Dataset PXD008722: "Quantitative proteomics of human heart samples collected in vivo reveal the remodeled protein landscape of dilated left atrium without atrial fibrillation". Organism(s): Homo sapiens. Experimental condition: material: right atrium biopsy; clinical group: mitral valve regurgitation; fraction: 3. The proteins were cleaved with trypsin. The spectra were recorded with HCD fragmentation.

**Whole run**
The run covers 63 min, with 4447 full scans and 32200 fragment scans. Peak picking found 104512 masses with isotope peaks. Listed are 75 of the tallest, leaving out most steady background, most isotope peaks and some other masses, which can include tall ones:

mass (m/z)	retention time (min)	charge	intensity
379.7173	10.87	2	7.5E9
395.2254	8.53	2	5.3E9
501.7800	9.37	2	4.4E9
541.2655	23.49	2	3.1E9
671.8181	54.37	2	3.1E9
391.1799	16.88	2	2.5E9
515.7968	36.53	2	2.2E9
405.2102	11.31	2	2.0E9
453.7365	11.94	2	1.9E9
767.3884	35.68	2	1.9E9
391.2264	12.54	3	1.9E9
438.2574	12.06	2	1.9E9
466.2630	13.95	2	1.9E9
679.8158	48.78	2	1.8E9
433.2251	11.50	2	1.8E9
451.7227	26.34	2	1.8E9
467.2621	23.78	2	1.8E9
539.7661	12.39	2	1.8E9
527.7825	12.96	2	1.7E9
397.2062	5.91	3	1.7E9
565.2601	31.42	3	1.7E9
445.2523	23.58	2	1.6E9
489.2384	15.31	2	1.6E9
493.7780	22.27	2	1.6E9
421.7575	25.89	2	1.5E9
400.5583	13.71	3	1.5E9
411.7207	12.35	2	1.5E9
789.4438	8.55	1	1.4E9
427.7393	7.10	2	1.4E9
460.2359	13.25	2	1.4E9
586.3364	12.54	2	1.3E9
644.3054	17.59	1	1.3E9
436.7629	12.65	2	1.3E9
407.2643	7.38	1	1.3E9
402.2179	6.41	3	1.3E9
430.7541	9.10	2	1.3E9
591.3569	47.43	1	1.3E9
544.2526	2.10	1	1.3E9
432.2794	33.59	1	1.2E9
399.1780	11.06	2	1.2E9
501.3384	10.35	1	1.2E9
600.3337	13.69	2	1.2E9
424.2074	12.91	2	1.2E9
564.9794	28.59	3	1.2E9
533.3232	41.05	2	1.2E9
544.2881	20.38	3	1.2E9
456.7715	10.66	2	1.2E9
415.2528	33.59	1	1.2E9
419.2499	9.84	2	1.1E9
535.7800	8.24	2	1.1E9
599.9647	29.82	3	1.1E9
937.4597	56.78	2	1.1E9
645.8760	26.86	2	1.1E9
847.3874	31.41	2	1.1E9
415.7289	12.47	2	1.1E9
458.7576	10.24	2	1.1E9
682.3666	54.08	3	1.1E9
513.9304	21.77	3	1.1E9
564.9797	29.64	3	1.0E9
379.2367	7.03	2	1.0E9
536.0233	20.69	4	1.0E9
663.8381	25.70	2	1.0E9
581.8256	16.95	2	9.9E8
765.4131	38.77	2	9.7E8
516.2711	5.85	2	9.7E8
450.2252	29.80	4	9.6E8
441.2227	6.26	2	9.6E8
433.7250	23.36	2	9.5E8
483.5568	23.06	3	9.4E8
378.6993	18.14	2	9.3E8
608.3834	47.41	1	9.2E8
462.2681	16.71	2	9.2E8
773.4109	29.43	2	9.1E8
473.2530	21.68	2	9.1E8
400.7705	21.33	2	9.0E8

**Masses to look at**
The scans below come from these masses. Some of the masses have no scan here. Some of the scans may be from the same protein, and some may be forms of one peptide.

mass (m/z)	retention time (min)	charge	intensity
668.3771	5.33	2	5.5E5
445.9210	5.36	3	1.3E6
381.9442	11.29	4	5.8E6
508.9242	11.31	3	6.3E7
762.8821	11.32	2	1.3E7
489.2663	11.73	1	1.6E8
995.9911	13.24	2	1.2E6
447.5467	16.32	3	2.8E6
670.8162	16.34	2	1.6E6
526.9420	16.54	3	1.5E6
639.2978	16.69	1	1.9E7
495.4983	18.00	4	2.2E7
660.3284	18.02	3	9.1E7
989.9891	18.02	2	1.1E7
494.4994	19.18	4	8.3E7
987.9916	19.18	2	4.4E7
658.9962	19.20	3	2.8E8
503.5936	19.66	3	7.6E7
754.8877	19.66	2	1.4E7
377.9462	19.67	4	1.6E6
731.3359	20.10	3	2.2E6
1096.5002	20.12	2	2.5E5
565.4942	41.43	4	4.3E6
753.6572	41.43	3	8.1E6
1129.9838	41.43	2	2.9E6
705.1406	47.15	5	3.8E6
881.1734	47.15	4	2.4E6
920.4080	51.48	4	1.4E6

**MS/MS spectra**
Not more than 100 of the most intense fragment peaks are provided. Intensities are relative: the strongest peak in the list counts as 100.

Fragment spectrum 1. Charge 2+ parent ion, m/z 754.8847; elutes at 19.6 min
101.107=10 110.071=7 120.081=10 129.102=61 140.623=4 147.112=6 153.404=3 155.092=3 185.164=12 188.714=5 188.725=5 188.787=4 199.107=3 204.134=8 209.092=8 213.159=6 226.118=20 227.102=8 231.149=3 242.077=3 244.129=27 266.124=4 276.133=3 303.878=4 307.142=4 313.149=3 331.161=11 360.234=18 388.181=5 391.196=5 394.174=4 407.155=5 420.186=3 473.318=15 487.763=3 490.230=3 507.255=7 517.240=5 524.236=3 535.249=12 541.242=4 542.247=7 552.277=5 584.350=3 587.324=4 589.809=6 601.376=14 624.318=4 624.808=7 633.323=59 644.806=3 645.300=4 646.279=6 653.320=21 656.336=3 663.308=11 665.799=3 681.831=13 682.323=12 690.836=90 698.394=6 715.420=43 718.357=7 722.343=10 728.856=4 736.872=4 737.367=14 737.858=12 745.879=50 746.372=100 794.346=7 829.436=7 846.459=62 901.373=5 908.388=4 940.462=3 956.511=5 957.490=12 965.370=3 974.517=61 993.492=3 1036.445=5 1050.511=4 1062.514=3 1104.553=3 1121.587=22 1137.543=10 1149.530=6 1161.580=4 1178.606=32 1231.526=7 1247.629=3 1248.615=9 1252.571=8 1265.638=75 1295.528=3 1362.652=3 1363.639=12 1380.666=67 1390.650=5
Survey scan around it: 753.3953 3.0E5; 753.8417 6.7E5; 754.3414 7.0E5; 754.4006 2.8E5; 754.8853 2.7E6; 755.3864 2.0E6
Peak labels: 101.11 a1; 120.08 imm. F; 129.10 y1-H2O; 147.11 y1; 204.13 y2; 226.12 b2-H2O; 227.10 b2-NH3; 244.13 b2; 276.13 internal FQ; 313.15 b3-H2O; 331.16 b3; 360.23 y3; 388.18 b4; 407.16 internal DSGF; 420.19 internal SGFQ; 473.32 y4; 487.76 y8²⁺; 507.26 a5; 517.24 b5-H2O; 535.25 b5; 584.35 y5-NH3; 589.81 y10²⁺; 601.38 y5; 624.32 y11-H2O²⁺; 624.81 y11-NH3²⁺; 633.32 y11²⁺; 644.81 b11-NH3²⁺; 645.30 b6-H2O; 646.28 b6-NH3; 653.32 b11²⁺; 663.31 b6; 681.83 b12²⁺; 682.32 y12-NH3²⁺; 690.84 y12²⁺; 698.39 y6-NH3; 715.42 y6; 745.88 prec-H2O²⁺; 746.37 prec-NH3²⁺; 794.35 b7; 829.44 y7-NH3; 846.46 y7; 908.39 b8; 957.49 y8-NH3; 974.52 y8; 1036.45 b9; 1104.55 y9-NH3; 1121.59 y9; 1149.53 b10; 1161.58 y10-NH3; 1178.61 y10; 1247.63 y11-H2O; 1248.62 y11-NH3; 1265.64 y11; 1362.65 b12; 1363.64 y12-NH3; 1380.67 y12
First choice: KDSGFQMNQLRGK
Certainty: 0.99
Protein: Serotransferrin (TF, P02787)

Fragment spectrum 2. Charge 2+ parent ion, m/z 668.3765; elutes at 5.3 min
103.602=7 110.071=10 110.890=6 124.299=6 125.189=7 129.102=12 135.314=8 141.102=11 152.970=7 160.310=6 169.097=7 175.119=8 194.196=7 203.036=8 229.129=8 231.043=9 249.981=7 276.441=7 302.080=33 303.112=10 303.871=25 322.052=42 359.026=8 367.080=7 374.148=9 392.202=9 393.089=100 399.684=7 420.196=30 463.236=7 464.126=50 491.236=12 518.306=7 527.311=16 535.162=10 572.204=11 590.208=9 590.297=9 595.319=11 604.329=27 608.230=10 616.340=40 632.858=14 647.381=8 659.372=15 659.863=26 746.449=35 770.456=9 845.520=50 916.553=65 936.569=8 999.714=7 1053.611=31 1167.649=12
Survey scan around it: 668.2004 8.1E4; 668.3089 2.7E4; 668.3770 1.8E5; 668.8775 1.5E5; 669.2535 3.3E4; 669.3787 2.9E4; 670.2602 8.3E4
Peak labels: 110.07 imm. H; 129.10 y1-H2O; 141.10 a2; 169.10 b2; 392.20 a4; 420.20 b4; 463.24 a5; 491.24 b5; 518.31 y9-H2O²⁺; 527.31 y9²⁺; 590.30 b6; 595.32 b11²⁺; 632.86 y11²⁺; 647.38 y5; 659.37 prec-H2O²⁺; 659.86 prec-NH3²⁺; 746.45 y6; 845.52 y7; 916.55 y8; 1053.61 y9; 1167.65 y10
First choice: APNHAVVTRKDK
Certainty: 0.99
Protein: Serotransferrin (TF, P02787)

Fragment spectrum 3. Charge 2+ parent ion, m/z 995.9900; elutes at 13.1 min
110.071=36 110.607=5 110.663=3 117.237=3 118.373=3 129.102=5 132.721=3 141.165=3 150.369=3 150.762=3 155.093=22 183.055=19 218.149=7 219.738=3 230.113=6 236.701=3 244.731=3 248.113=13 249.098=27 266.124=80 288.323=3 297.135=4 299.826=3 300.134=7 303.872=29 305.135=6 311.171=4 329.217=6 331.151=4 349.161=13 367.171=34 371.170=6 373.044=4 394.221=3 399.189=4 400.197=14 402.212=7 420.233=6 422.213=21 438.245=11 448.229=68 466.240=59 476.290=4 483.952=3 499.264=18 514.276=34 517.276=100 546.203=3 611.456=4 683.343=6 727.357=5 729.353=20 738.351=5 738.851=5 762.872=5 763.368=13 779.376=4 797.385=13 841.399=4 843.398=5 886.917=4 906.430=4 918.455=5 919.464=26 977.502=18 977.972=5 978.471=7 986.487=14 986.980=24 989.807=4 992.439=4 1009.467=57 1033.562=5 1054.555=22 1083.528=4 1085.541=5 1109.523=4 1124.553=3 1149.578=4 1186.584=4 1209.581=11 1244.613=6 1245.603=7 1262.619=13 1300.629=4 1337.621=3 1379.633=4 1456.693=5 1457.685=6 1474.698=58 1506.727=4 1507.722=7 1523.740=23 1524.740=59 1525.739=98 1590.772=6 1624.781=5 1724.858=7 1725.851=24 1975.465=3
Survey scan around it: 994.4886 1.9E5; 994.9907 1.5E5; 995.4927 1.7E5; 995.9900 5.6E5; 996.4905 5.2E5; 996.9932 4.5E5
Peak labels: 110.07 imm. H; 129.10 y1-H2O; 218.15 y2; 230.11 internal QT; 248.11 b2-H2O; 249.10 b2-NH3; 266.12 b2; 300.13 internal PW(ox); 349.16 b3-H2O; 367.17 b3; 371.17 internal PW(ox)A; 402.21 y3-H2O; 438.25 a4; 448.23 b4-H2O; 466.24 b4; 499.26 y4-H2O; 517.28 y4; 729.35 y6; 763.37 y14²⁺; 843.40 y7; 918.46 y17-H2O²⁺; 986.98 prec-H2O²⁺; 1085.54 y10; 1186.58 y11; 1244.61 b12-H2O; 1245.60 b12-NH3; 1262.62 b12; 1300.63 y12; 1456.69 b14-H2O; 1457.69 b14-NH3; 1474.70 b14; 1507.72 y14-H2O; 1525.74 y14; 1725.85 y16
First choice: HQTVPQNTGGKNPDPW(ox)AK
Certainty: 0.70
Protein: Serotransferrin (TF, P02787), if the peptide is right

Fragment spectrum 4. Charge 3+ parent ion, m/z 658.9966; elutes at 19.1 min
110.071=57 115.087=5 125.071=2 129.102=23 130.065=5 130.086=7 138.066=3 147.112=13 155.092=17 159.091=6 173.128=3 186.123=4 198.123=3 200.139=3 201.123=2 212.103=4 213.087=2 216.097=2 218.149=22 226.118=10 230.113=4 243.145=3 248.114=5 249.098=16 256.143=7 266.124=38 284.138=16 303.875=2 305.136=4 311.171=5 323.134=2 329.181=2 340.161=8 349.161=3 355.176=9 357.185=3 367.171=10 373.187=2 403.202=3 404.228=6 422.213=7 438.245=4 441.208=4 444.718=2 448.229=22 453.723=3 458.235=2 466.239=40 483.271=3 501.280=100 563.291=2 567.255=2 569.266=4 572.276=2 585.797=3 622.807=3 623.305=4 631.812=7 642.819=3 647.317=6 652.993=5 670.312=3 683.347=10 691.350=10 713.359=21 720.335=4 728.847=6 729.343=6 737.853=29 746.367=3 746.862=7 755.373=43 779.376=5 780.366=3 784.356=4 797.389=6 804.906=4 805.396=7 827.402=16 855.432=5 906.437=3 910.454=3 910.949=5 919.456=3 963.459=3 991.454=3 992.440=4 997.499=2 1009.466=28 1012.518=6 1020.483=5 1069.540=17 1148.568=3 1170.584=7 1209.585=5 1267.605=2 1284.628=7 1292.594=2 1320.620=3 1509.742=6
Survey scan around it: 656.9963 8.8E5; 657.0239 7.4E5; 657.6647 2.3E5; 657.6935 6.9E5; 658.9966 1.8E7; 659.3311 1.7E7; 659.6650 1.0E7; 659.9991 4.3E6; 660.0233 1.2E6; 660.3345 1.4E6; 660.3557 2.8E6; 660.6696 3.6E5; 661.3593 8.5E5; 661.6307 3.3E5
Peak labels: 110.07 imm. H; 129.10 y1-H2O; 130.09 y1-NH3; 147.11 y1; 159.09 imm. W; 186.12 internal GK; 198.12 internal PQ-CO; 200.14 y2-H2O; 201.12 y2-NH3; 212.10 internal NP; 213.09 internal PD; 216.10 internal NT; 218.15 y2; 226.12 internal PQ; 230.11 internal QT; 243.15 internal KN; 248.11 b2-H2O; 249.10 b2-NH3; 256.14 internal PW-CO; 266.12 b2; 284.14 internal PW; 311.17 internal QTV-H2O; 329.18 internal QTV; 340.16 internal PQN; 349.16 b3-H2O; 355.18 internal PWA; 357.19 y6²⁺; 367.17 b3; 403.20 b7²⁺; 404.23 y3; 438.25 a4; 441.21 internal PQNT; 444.72 b8-H2O²⁺; 448.23 b4-H2O; 453.72 b8²⁺; 466.24 b4; 483.27 y4-H2O; 501.28 y4; 563.29 b5; 567.26 internal PDPWA; 585.80 y11²⁺; 622.81 b12-H2O²⁺; 623.31 b12-NH3²⁺; 631.81 b12²⁺; 642.82 y12²⁺; 652.99 prec-H2O³⁺; 691.35 b6; 713.36 y6; 728.85 b14-H2O²⁺; 729.34 b14-NH3²⁺; 737.85 b14²⁺; 746.37 y14-H2O²⁺; 746.86 y14-NH3²⁺; 755.37 y14²⁺; 804.91 y15²⁺; 805.40 b7; 827.40 y7; 855.43 y16²⁺; 906.44 b8; 910.45 y17-H2O²⁺; 910.95 y17-NH3²⁺; 919.46 y17²⁺; 963.46 b9; 1012.52 y9; 1020.48 b10; 1069.54 y10; 1148.57 b11; 1170.58 y11; 1267.61 y12-NH3; 1284.63 y12; 1509.74 y14
First choice: HQTVPQNTGGKNPDPWAK
Certainty: 0.99
Protein: Serotransferrin (TF, P02787)

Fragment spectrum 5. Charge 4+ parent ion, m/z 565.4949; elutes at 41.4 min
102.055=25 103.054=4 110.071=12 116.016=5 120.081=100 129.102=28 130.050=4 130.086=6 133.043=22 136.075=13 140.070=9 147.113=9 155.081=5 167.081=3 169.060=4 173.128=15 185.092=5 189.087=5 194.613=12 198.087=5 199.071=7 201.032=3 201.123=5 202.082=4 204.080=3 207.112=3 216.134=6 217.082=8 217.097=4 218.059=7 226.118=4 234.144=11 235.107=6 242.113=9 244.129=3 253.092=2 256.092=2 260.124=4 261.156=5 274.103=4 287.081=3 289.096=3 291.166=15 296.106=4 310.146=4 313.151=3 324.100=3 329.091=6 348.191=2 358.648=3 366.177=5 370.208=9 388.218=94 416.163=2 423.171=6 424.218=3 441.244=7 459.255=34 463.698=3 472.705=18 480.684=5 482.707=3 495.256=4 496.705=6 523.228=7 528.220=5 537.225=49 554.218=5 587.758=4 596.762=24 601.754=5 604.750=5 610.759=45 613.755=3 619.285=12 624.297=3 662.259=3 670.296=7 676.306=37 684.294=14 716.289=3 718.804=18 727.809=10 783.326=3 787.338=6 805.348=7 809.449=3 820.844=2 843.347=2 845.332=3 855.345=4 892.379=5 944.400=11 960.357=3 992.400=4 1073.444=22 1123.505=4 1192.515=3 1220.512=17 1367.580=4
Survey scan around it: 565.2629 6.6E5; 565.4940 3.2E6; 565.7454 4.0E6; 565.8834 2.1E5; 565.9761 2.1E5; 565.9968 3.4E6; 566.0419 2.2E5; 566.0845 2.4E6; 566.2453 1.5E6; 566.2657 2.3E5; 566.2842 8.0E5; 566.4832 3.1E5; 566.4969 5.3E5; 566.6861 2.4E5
Peak labels: 102.06 imm. E; 110.07 imm. H; 120.08 imm. F; 129.10 y1-H2O; 130.09 y1-NH3; 133.04 imm. C(cam); 147.11 y1; 155.08 internal PG; 189.09 internal SE-CO; 194.61 y4²⁺; 199.07 internal SE-H2O; 201.12 a2; 207.11 internal FS-CO; 216.13 y2-H2O; 217.08 internal SE; 217.10 internal FS-H2O; 218.06 internal GC(cam); 226.12 internal APG; 234.14 y2; 235.11 internal FS; 242.11 internal PGS; 253.09 internal N(deam)H; 256.09 internal SEG-H2O; 274.10 internal SEG; 289.10 internal GC(cam)A; 291.17 y3; 310.15 y6²⁺; 313.15 internal APGS; 366.18 b3; 370.21 y4-H2O; 388.22 y4; 441.24 y5-H2O; 459.26 y5; 463.70 b7-H2O²⁺; 472.71 b7²⁺; 528.22 b8-H2O²⁺; 537.23 b8²⁺; 601.75 b9-H2O²⁺; 610.76 b9²⁺; 619.29 y6; 676.31 y7; 684.29 b10²⁺; 718.80 b11-H2O²⁺; 727.81 b11²⁺; 783.33 b12-H2O²⁺; 787.34 y8-H2O; 805.35 y8; 820.84 b13²⁺; 892.38 y9; 944.40 b7; 1073.44 b8; 1192.52 a9; 1220.51 b9; 1367.58 b10
First choice: IN(deam)HC(cam)RFDEFFSEGC(cam)APGSK
Certainty: 0.95
Protein: Serotransferrin (TF, P02787)

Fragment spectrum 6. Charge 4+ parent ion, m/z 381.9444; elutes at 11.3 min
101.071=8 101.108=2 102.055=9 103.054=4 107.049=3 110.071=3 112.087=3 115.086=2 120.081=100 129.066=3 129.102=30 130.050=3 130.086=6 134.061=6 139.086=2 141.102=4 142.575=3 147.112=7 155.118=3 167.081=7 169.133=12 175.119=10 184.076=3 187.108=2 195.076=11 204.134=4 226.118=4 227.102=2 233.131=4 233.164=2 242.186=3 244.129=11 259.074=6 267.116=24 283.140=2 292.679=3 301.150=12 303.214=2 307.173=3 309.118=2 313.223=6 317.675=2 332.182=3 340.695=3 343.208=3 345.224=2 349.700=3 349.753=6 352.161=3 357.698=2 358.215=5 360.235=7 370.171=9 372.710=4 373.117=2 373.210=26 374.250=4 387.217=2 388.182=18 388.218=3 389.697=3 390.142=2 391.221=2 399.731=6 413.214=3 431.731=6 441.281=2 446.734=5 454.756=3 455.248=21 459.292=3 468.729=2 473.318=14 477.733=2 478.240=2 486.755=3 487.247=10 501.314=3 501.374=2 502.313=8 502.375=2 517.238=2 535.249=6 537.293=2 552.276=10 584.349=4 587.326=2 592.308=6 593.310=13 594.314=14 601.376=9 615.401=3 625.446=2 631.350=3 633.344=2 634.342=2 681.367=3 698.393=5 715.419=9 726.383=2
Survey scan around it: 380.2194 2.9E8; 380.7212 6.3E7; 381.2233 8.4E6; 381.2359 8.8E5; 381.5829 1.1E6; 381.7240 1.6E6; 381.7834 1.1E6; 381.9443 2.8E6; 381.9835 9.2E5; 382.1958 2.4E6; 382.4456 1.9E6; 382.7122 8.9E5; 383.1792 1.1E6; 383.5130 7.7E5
Against scan 1, the neutral mass is about 15.99 Da heavier. Recurring here: that scan's b4, b5, y1, y2, y3, y4, y5 and y6.
Peak labels: 101.07 imm. Q; 101.11 a1; 112.09 imm. R-NH3; 120.08 imm. F; 129.10 y1-H2O; 130.09 y1-NH3; 147.11 y1; 187.11 y2-NH3; 204.13 y2; 226.12 b2-H2O; 227.10 b2-NH3; 244.13 b2; 292.68 y5-NH3²⁺; 343.21 y3-NH3; 349.70 y6-NH3²⁺; 358.22 y6²⁺; 360.24 y3; 370.17 b4-H2O; 388.18 b4; 390.14 internal QM(ox)N; 399.73 y7-CH4SO²⁺; 431.73 y7²⁺; 473.32 y4; 487.25 y8-NH3²⁺; 517.24 b5-H2O; 535.25 b5; 584.35 y5-NH3; 601.38 y5; 698.39 y6-NH3; 715.42 y6
First choice: KDSGFQM(ox)NQLRGK
Certainty: 0.98
Protein: Serotransferrin (TF, P02787)

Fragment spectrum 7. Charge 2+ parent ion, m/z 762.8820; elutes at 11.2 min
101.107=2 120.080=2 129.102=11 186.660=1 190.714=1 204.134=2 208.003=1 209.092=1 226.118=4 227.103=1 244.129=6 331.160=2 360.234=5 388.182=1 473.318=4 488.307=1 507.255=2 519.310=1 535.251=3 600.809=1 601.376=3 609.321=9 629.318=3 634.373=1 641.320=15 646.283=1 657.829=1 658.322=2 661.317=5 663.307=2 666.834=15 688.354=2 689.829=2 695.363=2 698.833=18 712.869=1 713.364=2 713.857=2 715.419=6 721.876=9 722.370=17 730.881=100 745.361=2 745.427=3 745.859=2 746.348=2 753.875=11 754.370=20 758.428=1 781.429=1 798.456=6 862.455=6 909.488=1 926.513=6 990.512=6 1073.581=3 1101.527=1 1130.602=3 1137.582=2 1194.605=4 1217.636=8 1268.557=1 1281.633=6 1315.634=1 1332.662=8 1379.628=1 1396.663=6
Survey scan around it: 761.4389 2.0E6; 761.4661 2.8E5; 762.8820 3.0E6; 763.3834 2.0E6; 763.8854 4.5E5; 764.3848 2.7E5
Same neutral mass as scan 6, at another charge and at about the same time. Shared peaks include scan 6's b2, b4, b5, y2, y3, y4, y5 and y6.
Peak labels: 101.11 a1; 120.08 imm. F; 129.10 y1-H2O; 204.13 y2; 226.12 b2-H2O; 227.10 b2-NH3; 244.13 b2; 331.16 b3; 360.23 y3; 388.18 b4; 473.32 y4; 507.26 a5; 535.25 b5; 601.38 y5; 609.32 y11-CH4SO²⁺; 641.32 y11²⁺; 646.28 b6-NH3; 661.32 b11²⁺; 663.31 b6; 666.83 y12-CH4SO²⁺; 689.83 b12²⁺; 698.83 y12²⁺; 715.42 y6; 730.88 prec-CH4SO²⁺; 746.35 b7-CH4SO; 753.88 prec-H2O²⁺; 754.37 prec-NH3²⁺; 798.46 y7-CH4SO; 862.46 y7; 926.51 y8-CH4SO; 990.51 y8; 1073.58 y9-CH4SO; 1101.53 b10-CH4SO; 1130.60 y10-CH4SO; 1137.58 y9; 1194.61 y10; 1217.64 y11-CH4SO; 1281.63 y11; 1332.66 y12-CH4SO; 1379.63 y12-NH3; 1396.66 y12
First choice: KDSGFQM(ox)NQLRGK
Certainty: 0.99
Protein: Serotransferrin (TF, P02787)

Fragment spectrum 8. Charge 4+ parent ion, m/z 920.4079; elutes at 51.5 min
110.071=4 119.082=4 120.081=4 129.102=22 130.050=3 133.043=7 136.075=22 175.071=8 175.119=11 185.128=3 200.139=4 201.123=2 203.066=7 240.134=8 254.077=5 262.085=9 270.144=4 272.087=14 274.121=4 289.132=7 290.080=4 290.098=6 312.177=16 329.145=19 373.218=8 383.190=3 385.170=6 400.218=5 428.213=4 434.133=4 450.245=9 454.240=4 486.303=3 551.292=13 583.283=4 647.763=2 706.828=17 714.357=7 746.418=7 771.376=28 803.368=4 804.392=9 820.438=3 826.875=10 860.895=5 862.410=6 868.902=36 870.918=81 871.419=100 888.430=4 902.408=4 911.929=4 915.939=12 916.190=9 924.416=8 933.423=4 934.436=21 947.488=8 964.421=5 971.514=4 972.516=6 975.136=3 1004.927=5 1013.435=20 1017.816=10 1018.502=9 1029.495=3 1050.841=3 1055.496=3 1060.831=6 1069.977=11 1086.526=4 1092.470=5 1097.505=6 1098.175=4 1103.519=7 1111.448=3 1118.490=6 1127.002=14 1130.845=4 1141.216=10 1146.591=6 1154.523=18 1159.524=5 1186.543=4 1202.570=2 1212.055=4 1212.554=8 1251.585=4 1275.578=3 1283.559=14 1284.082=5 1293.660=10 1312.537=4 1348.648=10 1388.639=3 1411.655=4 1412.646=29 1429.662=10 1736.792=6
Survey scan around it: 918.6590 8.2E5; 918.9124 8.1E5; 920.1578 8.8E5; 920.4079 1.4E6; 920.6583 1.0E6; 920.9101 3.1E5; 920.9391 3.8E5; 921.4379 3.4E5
Peak labels: 120.08 imm. F; 133.04 imm. C(cam); 136.08 imm. Y; 175.07 a2; 175.12 y1; 203.07 b2; 272.09 b3-H2O; 290.10 b3; 385.17 b4-H2O; 450.25 y4; 454.24 internal PNNK; 551.29 y5; 583.28 internal PNNKE; 647.76 b12-H2O²⁺; 714.36 y6; 771.38 y7; 804.39 b7; 826.88 b15²⁺; 868.90 y15²⁺; 924.42 y16-H2O²⁺; 933.42 y16²⁺; 934.44 y8; 964.42 b8; 1004.93 y17-NH3²⁺; 1013.44 y17²⁺; 1069.98 y18²⁺; 1092.47 y28³⁺; 1097.51 y9; 1111.45 b9; 1118.49 y19-NH3²⁺; 1127.00 y19²⁺; 1154.52 y10; 1212.06 y21²⁺; 1212.55 y21²⁺ 13C; 1275.58 y23-NH3²⁺; 1283.56 y11; 1284.08 y23²⁺; 1312.54 b12; 1411.66 y12; 1412.65 y12 13C; 1736.79 y15
First choice: DSSLC(cam)KLC(cam)M(ox)GSGLNLC(cam)EPNNKEGYYGYTGAFR via the M+1 peak
Certainty: 0.99
Protein: Serotransferrin (TF, P02787)

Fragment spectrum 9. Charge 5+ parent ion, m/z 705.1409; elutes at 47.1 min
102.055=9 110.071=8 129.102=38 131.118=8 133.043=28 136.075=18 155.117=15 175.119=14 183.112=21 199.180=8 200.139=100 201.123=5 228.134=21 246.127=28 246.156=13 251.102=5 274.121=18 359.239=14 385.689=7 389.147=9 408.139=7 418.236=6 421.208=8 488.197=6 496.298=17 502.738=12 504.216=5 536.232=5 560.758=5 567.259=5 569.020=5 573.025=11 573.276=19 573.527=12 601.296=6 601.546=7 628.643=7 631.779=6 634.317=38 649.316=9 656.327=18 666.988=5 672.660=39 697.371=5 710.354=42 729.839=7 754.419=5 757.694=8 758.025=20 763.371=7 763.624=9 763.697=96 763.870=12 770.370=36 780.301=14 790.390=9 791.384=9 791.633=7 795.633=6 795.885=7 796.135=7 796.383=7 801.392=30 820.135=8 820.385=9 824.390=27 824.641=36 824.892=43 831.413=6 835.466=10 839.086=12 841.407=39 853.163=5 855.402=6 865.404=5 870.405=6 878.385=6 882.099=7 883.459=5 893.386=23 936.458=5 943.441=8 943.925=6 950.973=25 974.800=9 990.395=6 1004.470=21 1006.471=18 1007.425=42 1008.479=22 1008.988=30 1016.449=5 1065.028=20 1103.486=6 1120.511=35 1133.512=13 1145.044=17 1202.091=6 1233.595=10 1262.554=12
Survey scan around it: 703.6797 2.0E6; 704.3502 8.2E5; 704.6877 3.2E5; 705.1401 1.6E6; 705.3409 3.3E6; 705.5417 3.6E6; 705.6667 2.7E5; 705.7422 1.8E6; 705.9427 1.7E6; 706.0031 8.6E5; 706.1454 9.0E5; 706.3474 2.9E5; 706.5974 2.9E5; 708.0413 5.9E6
Peak labels: 102.06 imm. E; 110.07 imm. H; 133.04 imm. C(cam); 136.08 imm. Y; 175.12 y1; 200.14 a2; 228.13 b2; 246.13 internal LC(cam)-CO; 246.16 y2; 274.12 internal LC(cam); 359.24 y3; 385.69 y6²⁺; 389.15 internal C(cam)LD; 408.14 internal DYE; 421.21 y7²⁺; 488.20 internal N(deam)EKD; 496.30 y4; 502.74 y8²⁺; 504.22 b8²⁺; 536.23 internal EKDY; 560.76 b9²⁺; 567.26 y9²⁺; 631.78 y10²⁺; 634.32 y16³⁺; 656.33 y5; 672.66 y17³⁺; 710.35 y18³⁺; 729.84 y12²⁺; 763.70 y19³⁺; 770.37 y6; 801.39 y20³⁺; 839.09 y21³⁺; 841.41 y7; 878.39 b7; 882.10 y22³⁺; 936.46 y23³⁺; 950.97 y16²⁺; 974.80 y24³⁺; 990.40 b8-NH3; 1004.47 y8; 1007.43 b8; 1008.48 y17²⁺; 1008.99 y17²⁺ 13C; 1065.03 y18²⁺; 1103.49 b9-NH3; 1120.51 b9; 1133.51 y9; 1145.04 y19²⁺; 1233.60 b10; 1262.55 y10
First choice: NLN(deam)EKDYELLC(cam)LDGTRKPVEEYANC(cam)HLAR
Certainty: 0.85
Also possible: N(deam)LNEKDYELLC(cam)LDGTRKPVEEYANC(cam)HLAR (prob. 0.10)
The fragments leave the site open.
Protein: Serotransferrin (TF, P02787)

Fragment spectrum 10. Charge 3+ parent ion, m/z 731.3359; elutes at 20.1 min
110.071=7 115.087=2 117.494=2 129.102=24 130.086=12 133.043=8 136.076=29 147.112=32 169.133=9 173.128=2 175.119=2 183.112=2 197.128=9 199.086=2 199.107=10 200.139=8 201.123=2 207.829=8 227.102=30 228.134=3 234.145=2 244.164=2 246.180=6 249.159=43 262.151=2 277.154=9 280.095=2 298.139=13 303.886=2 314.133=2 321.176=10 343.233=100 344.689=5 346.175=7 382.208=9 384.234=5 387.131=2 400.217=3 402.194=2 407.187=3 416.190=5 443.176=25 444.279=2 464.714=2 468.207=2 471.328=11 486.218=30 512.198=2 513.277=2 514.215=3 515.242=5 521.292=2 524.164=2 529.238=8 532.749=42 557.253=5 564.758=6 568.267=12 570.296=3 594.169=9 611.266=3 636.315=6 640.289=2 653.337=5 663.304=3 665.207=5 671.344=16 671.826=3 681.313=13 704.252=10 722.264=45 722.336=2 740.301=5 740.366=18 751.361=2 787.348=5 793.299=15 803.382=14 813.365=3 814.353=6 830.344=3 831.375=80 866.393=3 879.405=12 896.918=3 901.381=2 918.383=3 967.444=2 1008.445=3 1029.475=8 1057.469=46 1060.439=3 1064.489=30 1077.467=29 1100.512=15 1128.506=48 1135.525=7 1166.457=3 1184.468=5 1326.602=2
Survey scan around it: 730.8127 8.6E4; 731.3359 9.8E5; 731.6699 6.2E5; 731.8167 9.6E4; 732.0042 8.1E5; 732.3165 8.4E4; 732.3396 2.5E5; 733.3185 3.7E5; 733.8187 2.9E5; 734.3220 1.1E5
Peak labels: 129.10 y1-H2O; 130.09 y1-NH3; 133.04 imm. C(cam); 147.11 y1; 169.13 internal PV-CO; 197.13 internal PV; 199.11 internal PT; 200.14 a2; 227.10 internal PE; 228.13 b2; 246.18 y2; 280.10 internal C(triox)K; 298.14 internal PEA; 314.13 internal PTD; 343.23 y3; 384.23 b3; 387.13 internal C(cam)PE; 407.19 b7-H2O²⁺; 416.19 b7²⁺; 443.18 internal PTDE; 464.71 b8²⁺; 471.33 y4; 513.28 b4; 524.16 internal DEC(triox)K; 529.24 b9²⁺; 532.75 y9²⁺; 564.76 b10²⁺; 568.27 y10²⁺; 570.30 b5; 594.17 internal PTDEC(triox); 611.27 internal PEAPTD; 653.34 b6-H2O; 671.34 b6; 681.31 y12²⁺; 722.26 internal PTDEC(triox)K; 751.36 y6; 803.38 a7; 813.37 b7-H2O; 814.35 b7-NH3; 831.38 b7; 866.39 y7; 967.44 y8; 1029.48 a9; 1057.47 b9; 1064.49 y9; 1100.51 a10; 1128.51 b10; 1135.53 y10; 1326.60 b12
First choice: NLREGTC(cam)PEAPTDEC(triox)KPVK
Certainty: 0.85
Protein: Serotransferrin (TF, P02787)

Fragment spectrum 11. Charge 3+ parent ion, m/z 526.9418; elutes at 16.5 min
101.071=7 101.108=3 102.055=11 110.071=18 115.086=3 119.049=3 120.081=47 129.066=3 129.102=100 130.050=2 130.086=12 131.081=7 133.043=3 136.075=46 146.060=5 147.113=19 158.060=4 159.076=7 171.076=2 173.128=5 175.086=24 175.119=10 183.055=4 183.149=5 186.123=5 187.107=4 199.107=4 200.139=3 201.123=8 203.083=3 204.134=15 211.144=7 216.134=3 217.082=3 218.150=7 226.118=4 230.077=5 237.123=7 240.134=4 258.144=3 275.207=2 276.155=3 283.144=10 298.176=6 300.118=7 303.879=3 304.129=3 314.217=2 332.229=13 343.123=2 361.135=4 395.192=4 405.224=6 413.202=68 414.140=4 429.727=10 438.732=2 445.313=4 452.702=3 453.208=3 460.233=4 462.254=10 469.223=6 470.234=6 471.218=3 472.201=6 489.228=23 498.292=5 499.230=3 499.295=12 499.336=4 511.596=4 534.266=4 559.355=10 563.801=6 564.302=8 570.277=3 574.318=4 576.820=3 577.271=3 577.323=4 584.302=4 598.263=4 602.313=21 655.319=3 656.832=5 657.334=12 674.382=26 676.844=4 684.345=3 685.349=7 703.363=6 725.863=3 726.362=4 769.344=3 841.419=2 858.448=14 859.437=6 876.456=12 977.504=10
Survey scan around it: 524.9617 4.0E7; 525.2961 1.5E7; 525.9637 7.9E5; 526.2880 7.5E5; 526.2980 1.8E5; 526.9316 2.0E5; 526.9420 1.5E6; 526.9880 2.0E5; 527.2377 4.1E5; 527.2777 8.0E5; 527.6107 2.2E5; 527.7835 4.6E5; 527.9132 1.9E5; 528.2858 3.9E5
Peak labels: 101.11 a1; 129.10 y1-H2O; 130.09 y1-NH3; 147.11 y1; 186.12 y2-H2O; 187.11 y2-NH3; 199.11 b2-NH3; 204.13 y2; 216.13 b2; 314.22 y3-H2O; 332.23 y3; 361.14 internal SASD; 429.73 y7-H2O²⁺; 438.73 y7²⁺; 445.31 y4; 471.22 b5-H2O; 472.20 b5-NH3; 489.23 b5; 559.36 y5; 574.32 a6; 584.30 b6-H2O; 602.31 b6; 674.38 y6; 685.35 b7-H2O; 703.36 b7; 725.86 y13²⁺; 726.36 y13²⁺ 13C; 858.45 y7-H2O; 859.44 y7-NH3; 876.46 y7; 977.50 y8
First choice: KSASDLTW(ox)DNLKGK
Certainty: 0.90
Protein: Serotransferrin (TF, P02787)

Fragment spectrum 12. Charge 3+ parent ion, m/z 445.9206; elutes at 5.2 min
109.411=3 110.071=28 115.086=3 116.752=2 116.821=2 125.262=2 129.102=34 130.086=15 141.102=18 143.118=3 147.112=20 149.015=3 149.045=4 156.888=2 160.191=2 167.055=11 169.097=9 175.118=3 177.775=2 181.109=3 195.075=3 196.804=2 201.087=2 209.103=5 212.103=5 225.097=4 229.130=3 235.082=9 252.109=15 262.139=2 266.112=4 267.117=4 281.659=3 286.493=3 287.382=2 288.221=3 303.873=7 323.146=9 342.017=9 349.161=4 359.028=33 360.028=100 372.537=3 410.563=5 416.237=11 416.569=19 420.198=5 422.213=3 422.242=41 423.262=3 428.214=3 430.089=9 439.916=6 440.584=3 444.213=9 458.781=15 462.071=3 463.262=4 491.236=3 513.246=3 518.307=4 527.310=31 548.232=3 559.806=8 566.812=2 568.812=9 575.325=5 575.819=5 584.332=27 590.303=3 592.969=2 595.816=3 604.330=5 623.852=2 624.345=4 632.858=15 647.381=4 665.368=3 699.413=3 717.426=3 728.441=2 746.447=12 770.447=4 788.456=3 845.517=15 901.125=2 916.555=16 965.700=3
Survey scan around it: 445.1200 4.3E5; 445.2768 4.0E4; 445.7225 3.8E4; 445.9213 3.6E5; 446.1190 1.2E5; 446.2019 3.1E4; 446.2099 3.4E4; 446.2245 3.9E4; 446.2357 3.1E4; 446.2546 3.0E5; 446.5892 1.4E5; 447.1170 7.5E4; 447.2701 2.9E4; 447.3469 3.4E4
The same neutral mass as scan 2, at another charge and at about the same time. Recurring here: that scan's b5, b6, y5, y6, y7, y8, y9²⁺ and y11²⁺.
Peak labels: 110.07 imm. H; 129.10 y1-H2O; 130.09 y1-NH3; 141.10 a2; 147.11 y1; 169.10 b2; 262.14 y2; 266.11 b3-NH3; 323.15 internal NHA; 349.16 internal PNH; 420.20 b4; 422.21 internal NHAV; 422.24 y11³⁺; 423.26 y7²⁺; 439.92 prec-H2O³⁺; 458.78 y8²⁺; 491.24 b5; 518.31 y9-H2O²⁺; 527.31 y9²⁺; 575.33 y10-H2O²⁺; 575.82 y10-NH3²⁺; 584.33 y10²⁺; 590.30 b6; 623.85 y11-H2O²⁺; 624.35 y11-NH3²⁺; 632.86 y11²⁺; 647.38 y5; 728.44 y6-H2O; 746.45 y6; 845.52 y7; 916.56 y8
First choice: APNHAVVTRKDK
Certainty: 0.99
Protein: Serotransferrin (TF, P02787)

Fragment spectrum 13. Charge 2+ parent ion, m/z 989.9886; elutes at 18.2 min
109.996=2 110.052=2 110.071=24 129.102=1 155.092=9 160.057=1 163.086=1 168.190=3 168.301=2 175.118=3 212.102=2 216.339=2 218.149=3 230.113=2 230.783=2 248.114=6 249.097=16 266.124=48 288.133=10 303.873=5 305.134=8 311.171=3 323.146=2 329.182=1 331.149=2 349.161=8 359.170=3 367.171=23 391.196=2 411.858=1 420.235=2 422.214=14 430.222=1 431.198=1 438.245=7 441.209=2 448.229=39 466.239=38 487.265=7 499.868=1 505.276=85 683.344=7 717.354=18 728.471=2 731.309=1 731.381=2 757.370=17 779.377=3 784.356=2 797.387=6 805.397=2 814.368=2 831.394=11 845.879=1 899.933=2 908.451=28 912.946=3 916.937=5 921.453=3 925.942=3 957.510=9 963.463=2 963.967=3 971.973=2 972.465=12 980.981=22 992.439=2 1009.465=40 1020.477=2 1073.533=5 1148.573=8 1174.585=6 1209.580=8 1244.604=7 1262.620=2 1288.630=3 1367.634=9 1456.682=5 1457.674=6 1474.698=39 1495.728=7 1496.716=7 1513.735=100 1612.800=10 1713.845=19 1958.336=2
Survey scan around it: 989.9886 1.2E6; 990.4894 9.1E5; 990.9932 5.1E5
Against scan 4, the neutral mass is about 3.99 Da heavier. The peaks in common include that scan's b2, b3, b4, b7, b9, b10, b11 and y2. Moved by the same mass: that scan's y4 to 505.28, y6 to 717.35, y7 to 831.39, y10 to 1073.53, y11 to 1174.59.
Peak labels: 110.07 imm. H; 129.10 y1-H2O; 212.10 internal NP; 218.15 y2; 230.11 internal QT; 248.11 b2-H2O; 249.10 b2-NH3; 266.12 b2; 288.13 internal PW(kyn); 311.17 internal QTV-H2O; 329.18 internal QTV; 349.16 b3-H2O; 359.17 internal PW(kyn)A; 367.17 b3; 391.20 y3-NH3; 438.25 a4; 441.21 internal PQNT; 448.23 b4-H2O; 466.24 b4; 487.27 y4-H2O; 505.28 y4; 717.35 y6; 757.37 y14²⁺; 805.40 b7; 814.37 y7-NH3; 831.39 y7; 912.95 y17-NH3²⁺; 916.94 b17²⁺; 921.45 y17²⁺; 963.46 b9; 980.98 prec-H2O²⁺; 1020.48 b10; 1073.53 y10; 1148.57 b11; 1174.59 y11; 1244.60 b12-H2O; 1262.62 b12; 1288.63 y12; 1456.68 b14-H2O; 1457.67 b14-NH3; 1474.70 b14; 1495.73 y14-H2O; 1496.72 y14-NH3; 1513.74 y14; 1612.80 y15; 1713.85 y16
First choice: HQTVPQNTGGKNPDPW(kyn)AK
Certainty: 0.90
Protein: Serotransferrin (TF, P02787)

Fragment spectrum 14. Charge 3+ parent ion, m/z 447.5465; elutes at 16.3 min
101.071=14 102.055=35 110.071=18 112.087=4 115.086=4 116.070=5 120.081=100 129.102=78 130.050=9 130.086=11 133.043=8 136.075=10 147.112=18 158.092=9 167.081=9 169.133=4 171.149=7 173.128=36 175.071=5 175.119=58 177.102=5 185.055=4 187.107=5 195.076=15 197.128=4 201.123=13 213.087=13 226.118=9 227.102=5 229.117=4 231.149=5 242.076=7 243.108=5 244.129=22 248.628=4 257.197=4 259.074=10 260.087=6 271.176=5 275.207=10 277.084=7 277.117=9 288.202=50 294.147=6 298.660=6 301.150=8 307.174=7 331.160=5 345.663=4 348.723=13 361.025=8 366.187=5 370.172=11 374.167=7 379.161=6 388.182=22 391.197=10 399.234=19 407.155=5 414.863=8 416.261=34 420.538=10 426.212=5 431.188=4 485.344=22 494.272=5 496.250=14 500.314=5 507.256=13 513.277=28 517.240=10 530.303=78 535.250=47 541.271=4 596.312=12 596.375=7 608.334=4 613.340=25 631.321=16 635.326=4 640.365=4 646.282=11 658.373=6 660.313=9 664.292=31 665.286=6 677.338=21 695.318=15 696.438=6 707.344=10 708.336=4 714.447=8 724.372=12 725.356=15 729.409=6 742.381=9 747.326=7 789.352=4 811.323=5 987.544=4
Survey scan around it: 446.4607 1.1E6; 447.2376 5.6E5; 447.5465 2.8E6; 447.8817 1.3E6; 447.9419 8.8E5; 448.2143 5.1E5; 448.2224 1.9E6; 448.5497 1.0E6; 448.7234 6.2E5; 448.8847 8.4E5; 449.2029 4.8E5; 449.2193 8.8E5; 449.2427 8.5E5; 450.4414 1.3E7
Relative to scan 6, the neutral mass is about 184.13 Da lighter. The peaks in common include that scan's b2, b4 and b5.
Peak labels: 101.07 imm. Q; 112.09 imm. R-NH3; 120.08 imm. F; 158.09 y1-NH3; 175.12 y1; 226.12 b2-H2O; 227.10 b2-NH3; 242.08 internal DSG-H2O; 243.11 internal NQ; 244.13 b2; 260.09 internal DSG; 271.18 y2-NH3; 277.08 internal Q(deam)M(ox); 277.12 internal FQ(deam); 288.20 y2; 331.16 b3; 370.17 b4-H2O; 388.18 b4; 399.23 y3-NH3; 407.16 internal DSGF; 416.26 y3; 426.21 prec-CH4SO³⁺; 507.26 a5; 513.28 y4-NH3; 517.24 b5-H2O; 530.30 y4; 535.25 b5; 613.34 y5-CH4SO; 646.28 b6-H2O; 660.31 y5-NH3; 664.29 b6; 677.34 y5; 742.38 y6-CH4SO; 747.33 b7-CH4SO; 789.35 y6-NH3; 811.32 b7
First choice: KDSGFQ(deam)M(ox)NQLR
Certainty: 0.99
Protein: Serotransferrin (TF, P02787)

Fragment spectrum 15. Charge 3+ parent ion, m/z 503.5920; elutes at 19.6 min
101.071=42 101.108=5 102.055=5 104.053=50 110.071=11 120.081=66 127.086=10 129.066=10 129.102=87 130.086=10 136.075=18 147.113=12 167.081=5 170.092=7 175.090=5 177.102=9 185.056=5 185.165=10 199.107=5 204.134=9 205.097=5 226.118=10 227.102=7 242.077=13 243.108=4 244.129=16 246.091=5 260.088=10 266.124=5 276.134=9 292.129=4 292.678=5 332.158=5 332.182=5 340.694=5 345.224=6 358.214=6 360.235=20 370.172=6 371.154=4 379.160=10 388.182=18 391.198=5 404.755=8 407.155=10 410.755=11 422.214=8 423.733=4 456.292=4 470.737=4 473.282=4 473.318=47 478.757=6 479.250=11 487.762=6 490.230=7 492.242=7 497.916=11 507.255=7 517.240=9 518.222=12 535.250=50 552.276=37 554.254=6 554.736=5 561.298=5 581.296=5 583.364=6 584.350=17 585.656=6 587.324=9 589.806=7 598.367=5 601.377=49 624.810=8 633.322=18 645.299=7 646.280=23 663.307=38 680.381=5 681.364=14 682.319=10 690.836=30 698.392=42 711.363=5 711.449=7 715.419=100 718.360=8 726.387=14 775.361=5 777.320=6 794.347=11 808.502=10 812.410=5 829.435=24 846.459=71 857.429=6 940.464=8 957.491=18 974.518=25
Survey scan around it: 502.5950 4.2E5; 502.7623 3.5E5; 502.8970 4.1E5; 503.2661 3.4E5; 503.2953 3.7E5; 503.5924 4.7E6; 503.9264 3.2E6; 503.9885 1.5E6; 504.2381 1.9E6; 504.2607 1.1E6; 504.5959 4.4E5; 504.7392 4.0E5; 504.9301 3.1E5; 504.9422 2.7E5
Same neutral mass as scan 1, at another charge and at about the same time. The peaks in common include that scan's y5, y6, y7, y8, y8²⁺, y10²⁺, y11²⁺ and y12²⁺.
Peak labels: 101.07 imm. Q; 101.11 a1; 104.05 imm. M; 120.08 imm. F; 129.10 y1-H2O; 130.09 y1-NH3; 147.11 y1; 177.10 internal GF-CO; 204.13 y2; 205.10 internal GF; 226.12 b2-H2O; 227.10 b2-NH3; 242.08 internal DSG-H2O; 243.11 internal NQ; 244.13 b2; 246.09 internal MN; 260.09 internal DSG; 276.13 internal FQ; 292.13 internal SGF; 292.68 y5-NH3²⁺; 332.16 b6²⁺; 358.21 y6²⁺; 360.24 y3; 370.17 b4-H2O; 371.15 b4-NH3; 388.18 b4; 407.16 internal DSGF; 423.73 y7²⁺; 456.29 y4-NH3; 473.32 y4; 479.25 y8-NH3²⁺; 487.76 y8²⁺; 497.92 prec-NH3³⁺; 507.26 a5; 517.24 b5-H2O; 518.22 b5-NH3; 535.25 b5; 561.30 y9²⁺; 581.30 y10-NH3²⁺; 584.35 y5-NH3; 589.81 y10²⁺; 601.38 y5; 624.81 y11-NH3²⁺; 633.32 y11²⁺; 645.30 b6-H2O; 646.28 b6-NH3; 663.31 b6; 682.32 y12-NH3²⁺; 690.84 y12²⁺; 698.39 y6-NH3; 715.42 y6; 777.32 b7-NH3; 794.35 b7; 829.44 y7-NH3; 846.46 y7; 957.49 y8-NH3; 974.52 y8
First choice: KDSGFQMNQLRGK
Certainty: 0.99
Protein: Serotransferrin (TF, P02787)

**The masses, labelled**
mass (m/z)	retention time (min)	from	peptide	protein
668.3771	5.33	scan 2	APNHAVVTRKDK	TF
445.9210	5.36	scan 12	APNHAVVTRKDK	TF
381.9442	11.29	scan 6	KDSGFQM(ox)NQLRGK	TF
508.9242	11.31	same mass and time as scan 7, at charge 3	KDSGFQM(ox)NQLRGK	TF
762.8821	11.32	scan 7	KDSGFQM(ox)NQLRGK	TF
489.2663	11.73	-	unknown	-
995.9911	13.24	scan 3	HQTVPQNTGGKNPDPW(ox)AK (uncertain)	TF, if the peptide is right
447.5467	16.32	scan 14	KDSGFQ(deam)M(ox)NQLR	TF
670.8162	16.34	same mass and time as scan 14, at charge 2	KDSGFQ(deam)M(ox)NQLR	TF
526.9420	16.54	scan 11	KSASDLTW(ox)DNLKGK	TF
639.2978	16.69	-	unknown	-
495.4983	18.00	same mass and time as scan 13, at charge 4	HQTVPQNTGGKNPDPW(kyn)AK	TF
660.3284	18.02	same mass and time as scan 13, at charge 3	HQTVPQNTGGKNPDPW(kyn)AK	TF
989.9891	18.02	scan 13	HQTVPQNTGGKNPDPW(kyn)AK	TF
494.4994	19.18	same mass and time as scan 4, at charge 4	HQTVPQNTGGKNPDPWAK	TF
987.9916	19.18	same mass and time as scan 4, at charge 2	HQTVPQNTGGKNPDPWAK	TF
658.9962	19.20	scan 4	HQTVPQNTGGKNPDPWAK	TF
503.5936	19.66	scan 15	KDSGFQMNQLRGK	TF
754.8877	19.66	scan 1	KDSGFQMNQLRGK	TF
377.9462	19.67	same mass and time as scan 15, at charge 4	KDSGFQMNQLRGK	TF
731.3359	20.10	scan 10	NLREGTC(cam)PEAPTDEC(triox)KPVK	TF
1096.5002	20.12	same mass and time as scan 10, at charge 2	NLREGTC(cam)PEAPTDEC(triox)KPVK	TF
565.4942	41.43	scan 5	IN(deam)HC(cam)RFDEFFSEGC(cam)APGSK	TF
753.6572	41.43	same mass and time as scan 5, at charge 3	IN(deam)HC(cam)RFDEFFSEGC(cam)APGSK	TF
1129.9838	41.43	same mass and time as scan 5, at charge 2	IN(deam)HC(cam)RFDEFFSEGC(cam)APGSK	TF
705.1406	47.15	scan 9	NLN(deam)EKDYELLC(cam)LDGTRKPVEEYANC(cam)HLAR (site uncertain)	TF
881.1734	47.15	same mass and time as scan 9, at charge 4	NLN(deam)EKDYELLC(cam)LDGTRKPVEEYANC(cam)HLAR (site uncertain)	TF
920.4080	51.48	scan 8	DSSLC(cam)KLC(cam)M(ox)GSGLNLC(cam)EPNNKEGYYGYTGAFR via the M+1 peak	TF

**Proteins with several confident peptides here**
- Scans 1, 2, 4, 5, 6, 7, 8, 9, 10, 11, 12, 13, 14 and 15: 9 peptides of Serotransferrin (TF, P02787). These scans cover residues 122-134, 344-362, 453-466, 490-508, 510-541 and 554-612 of its 698 residues. Scan 3 may belong here too.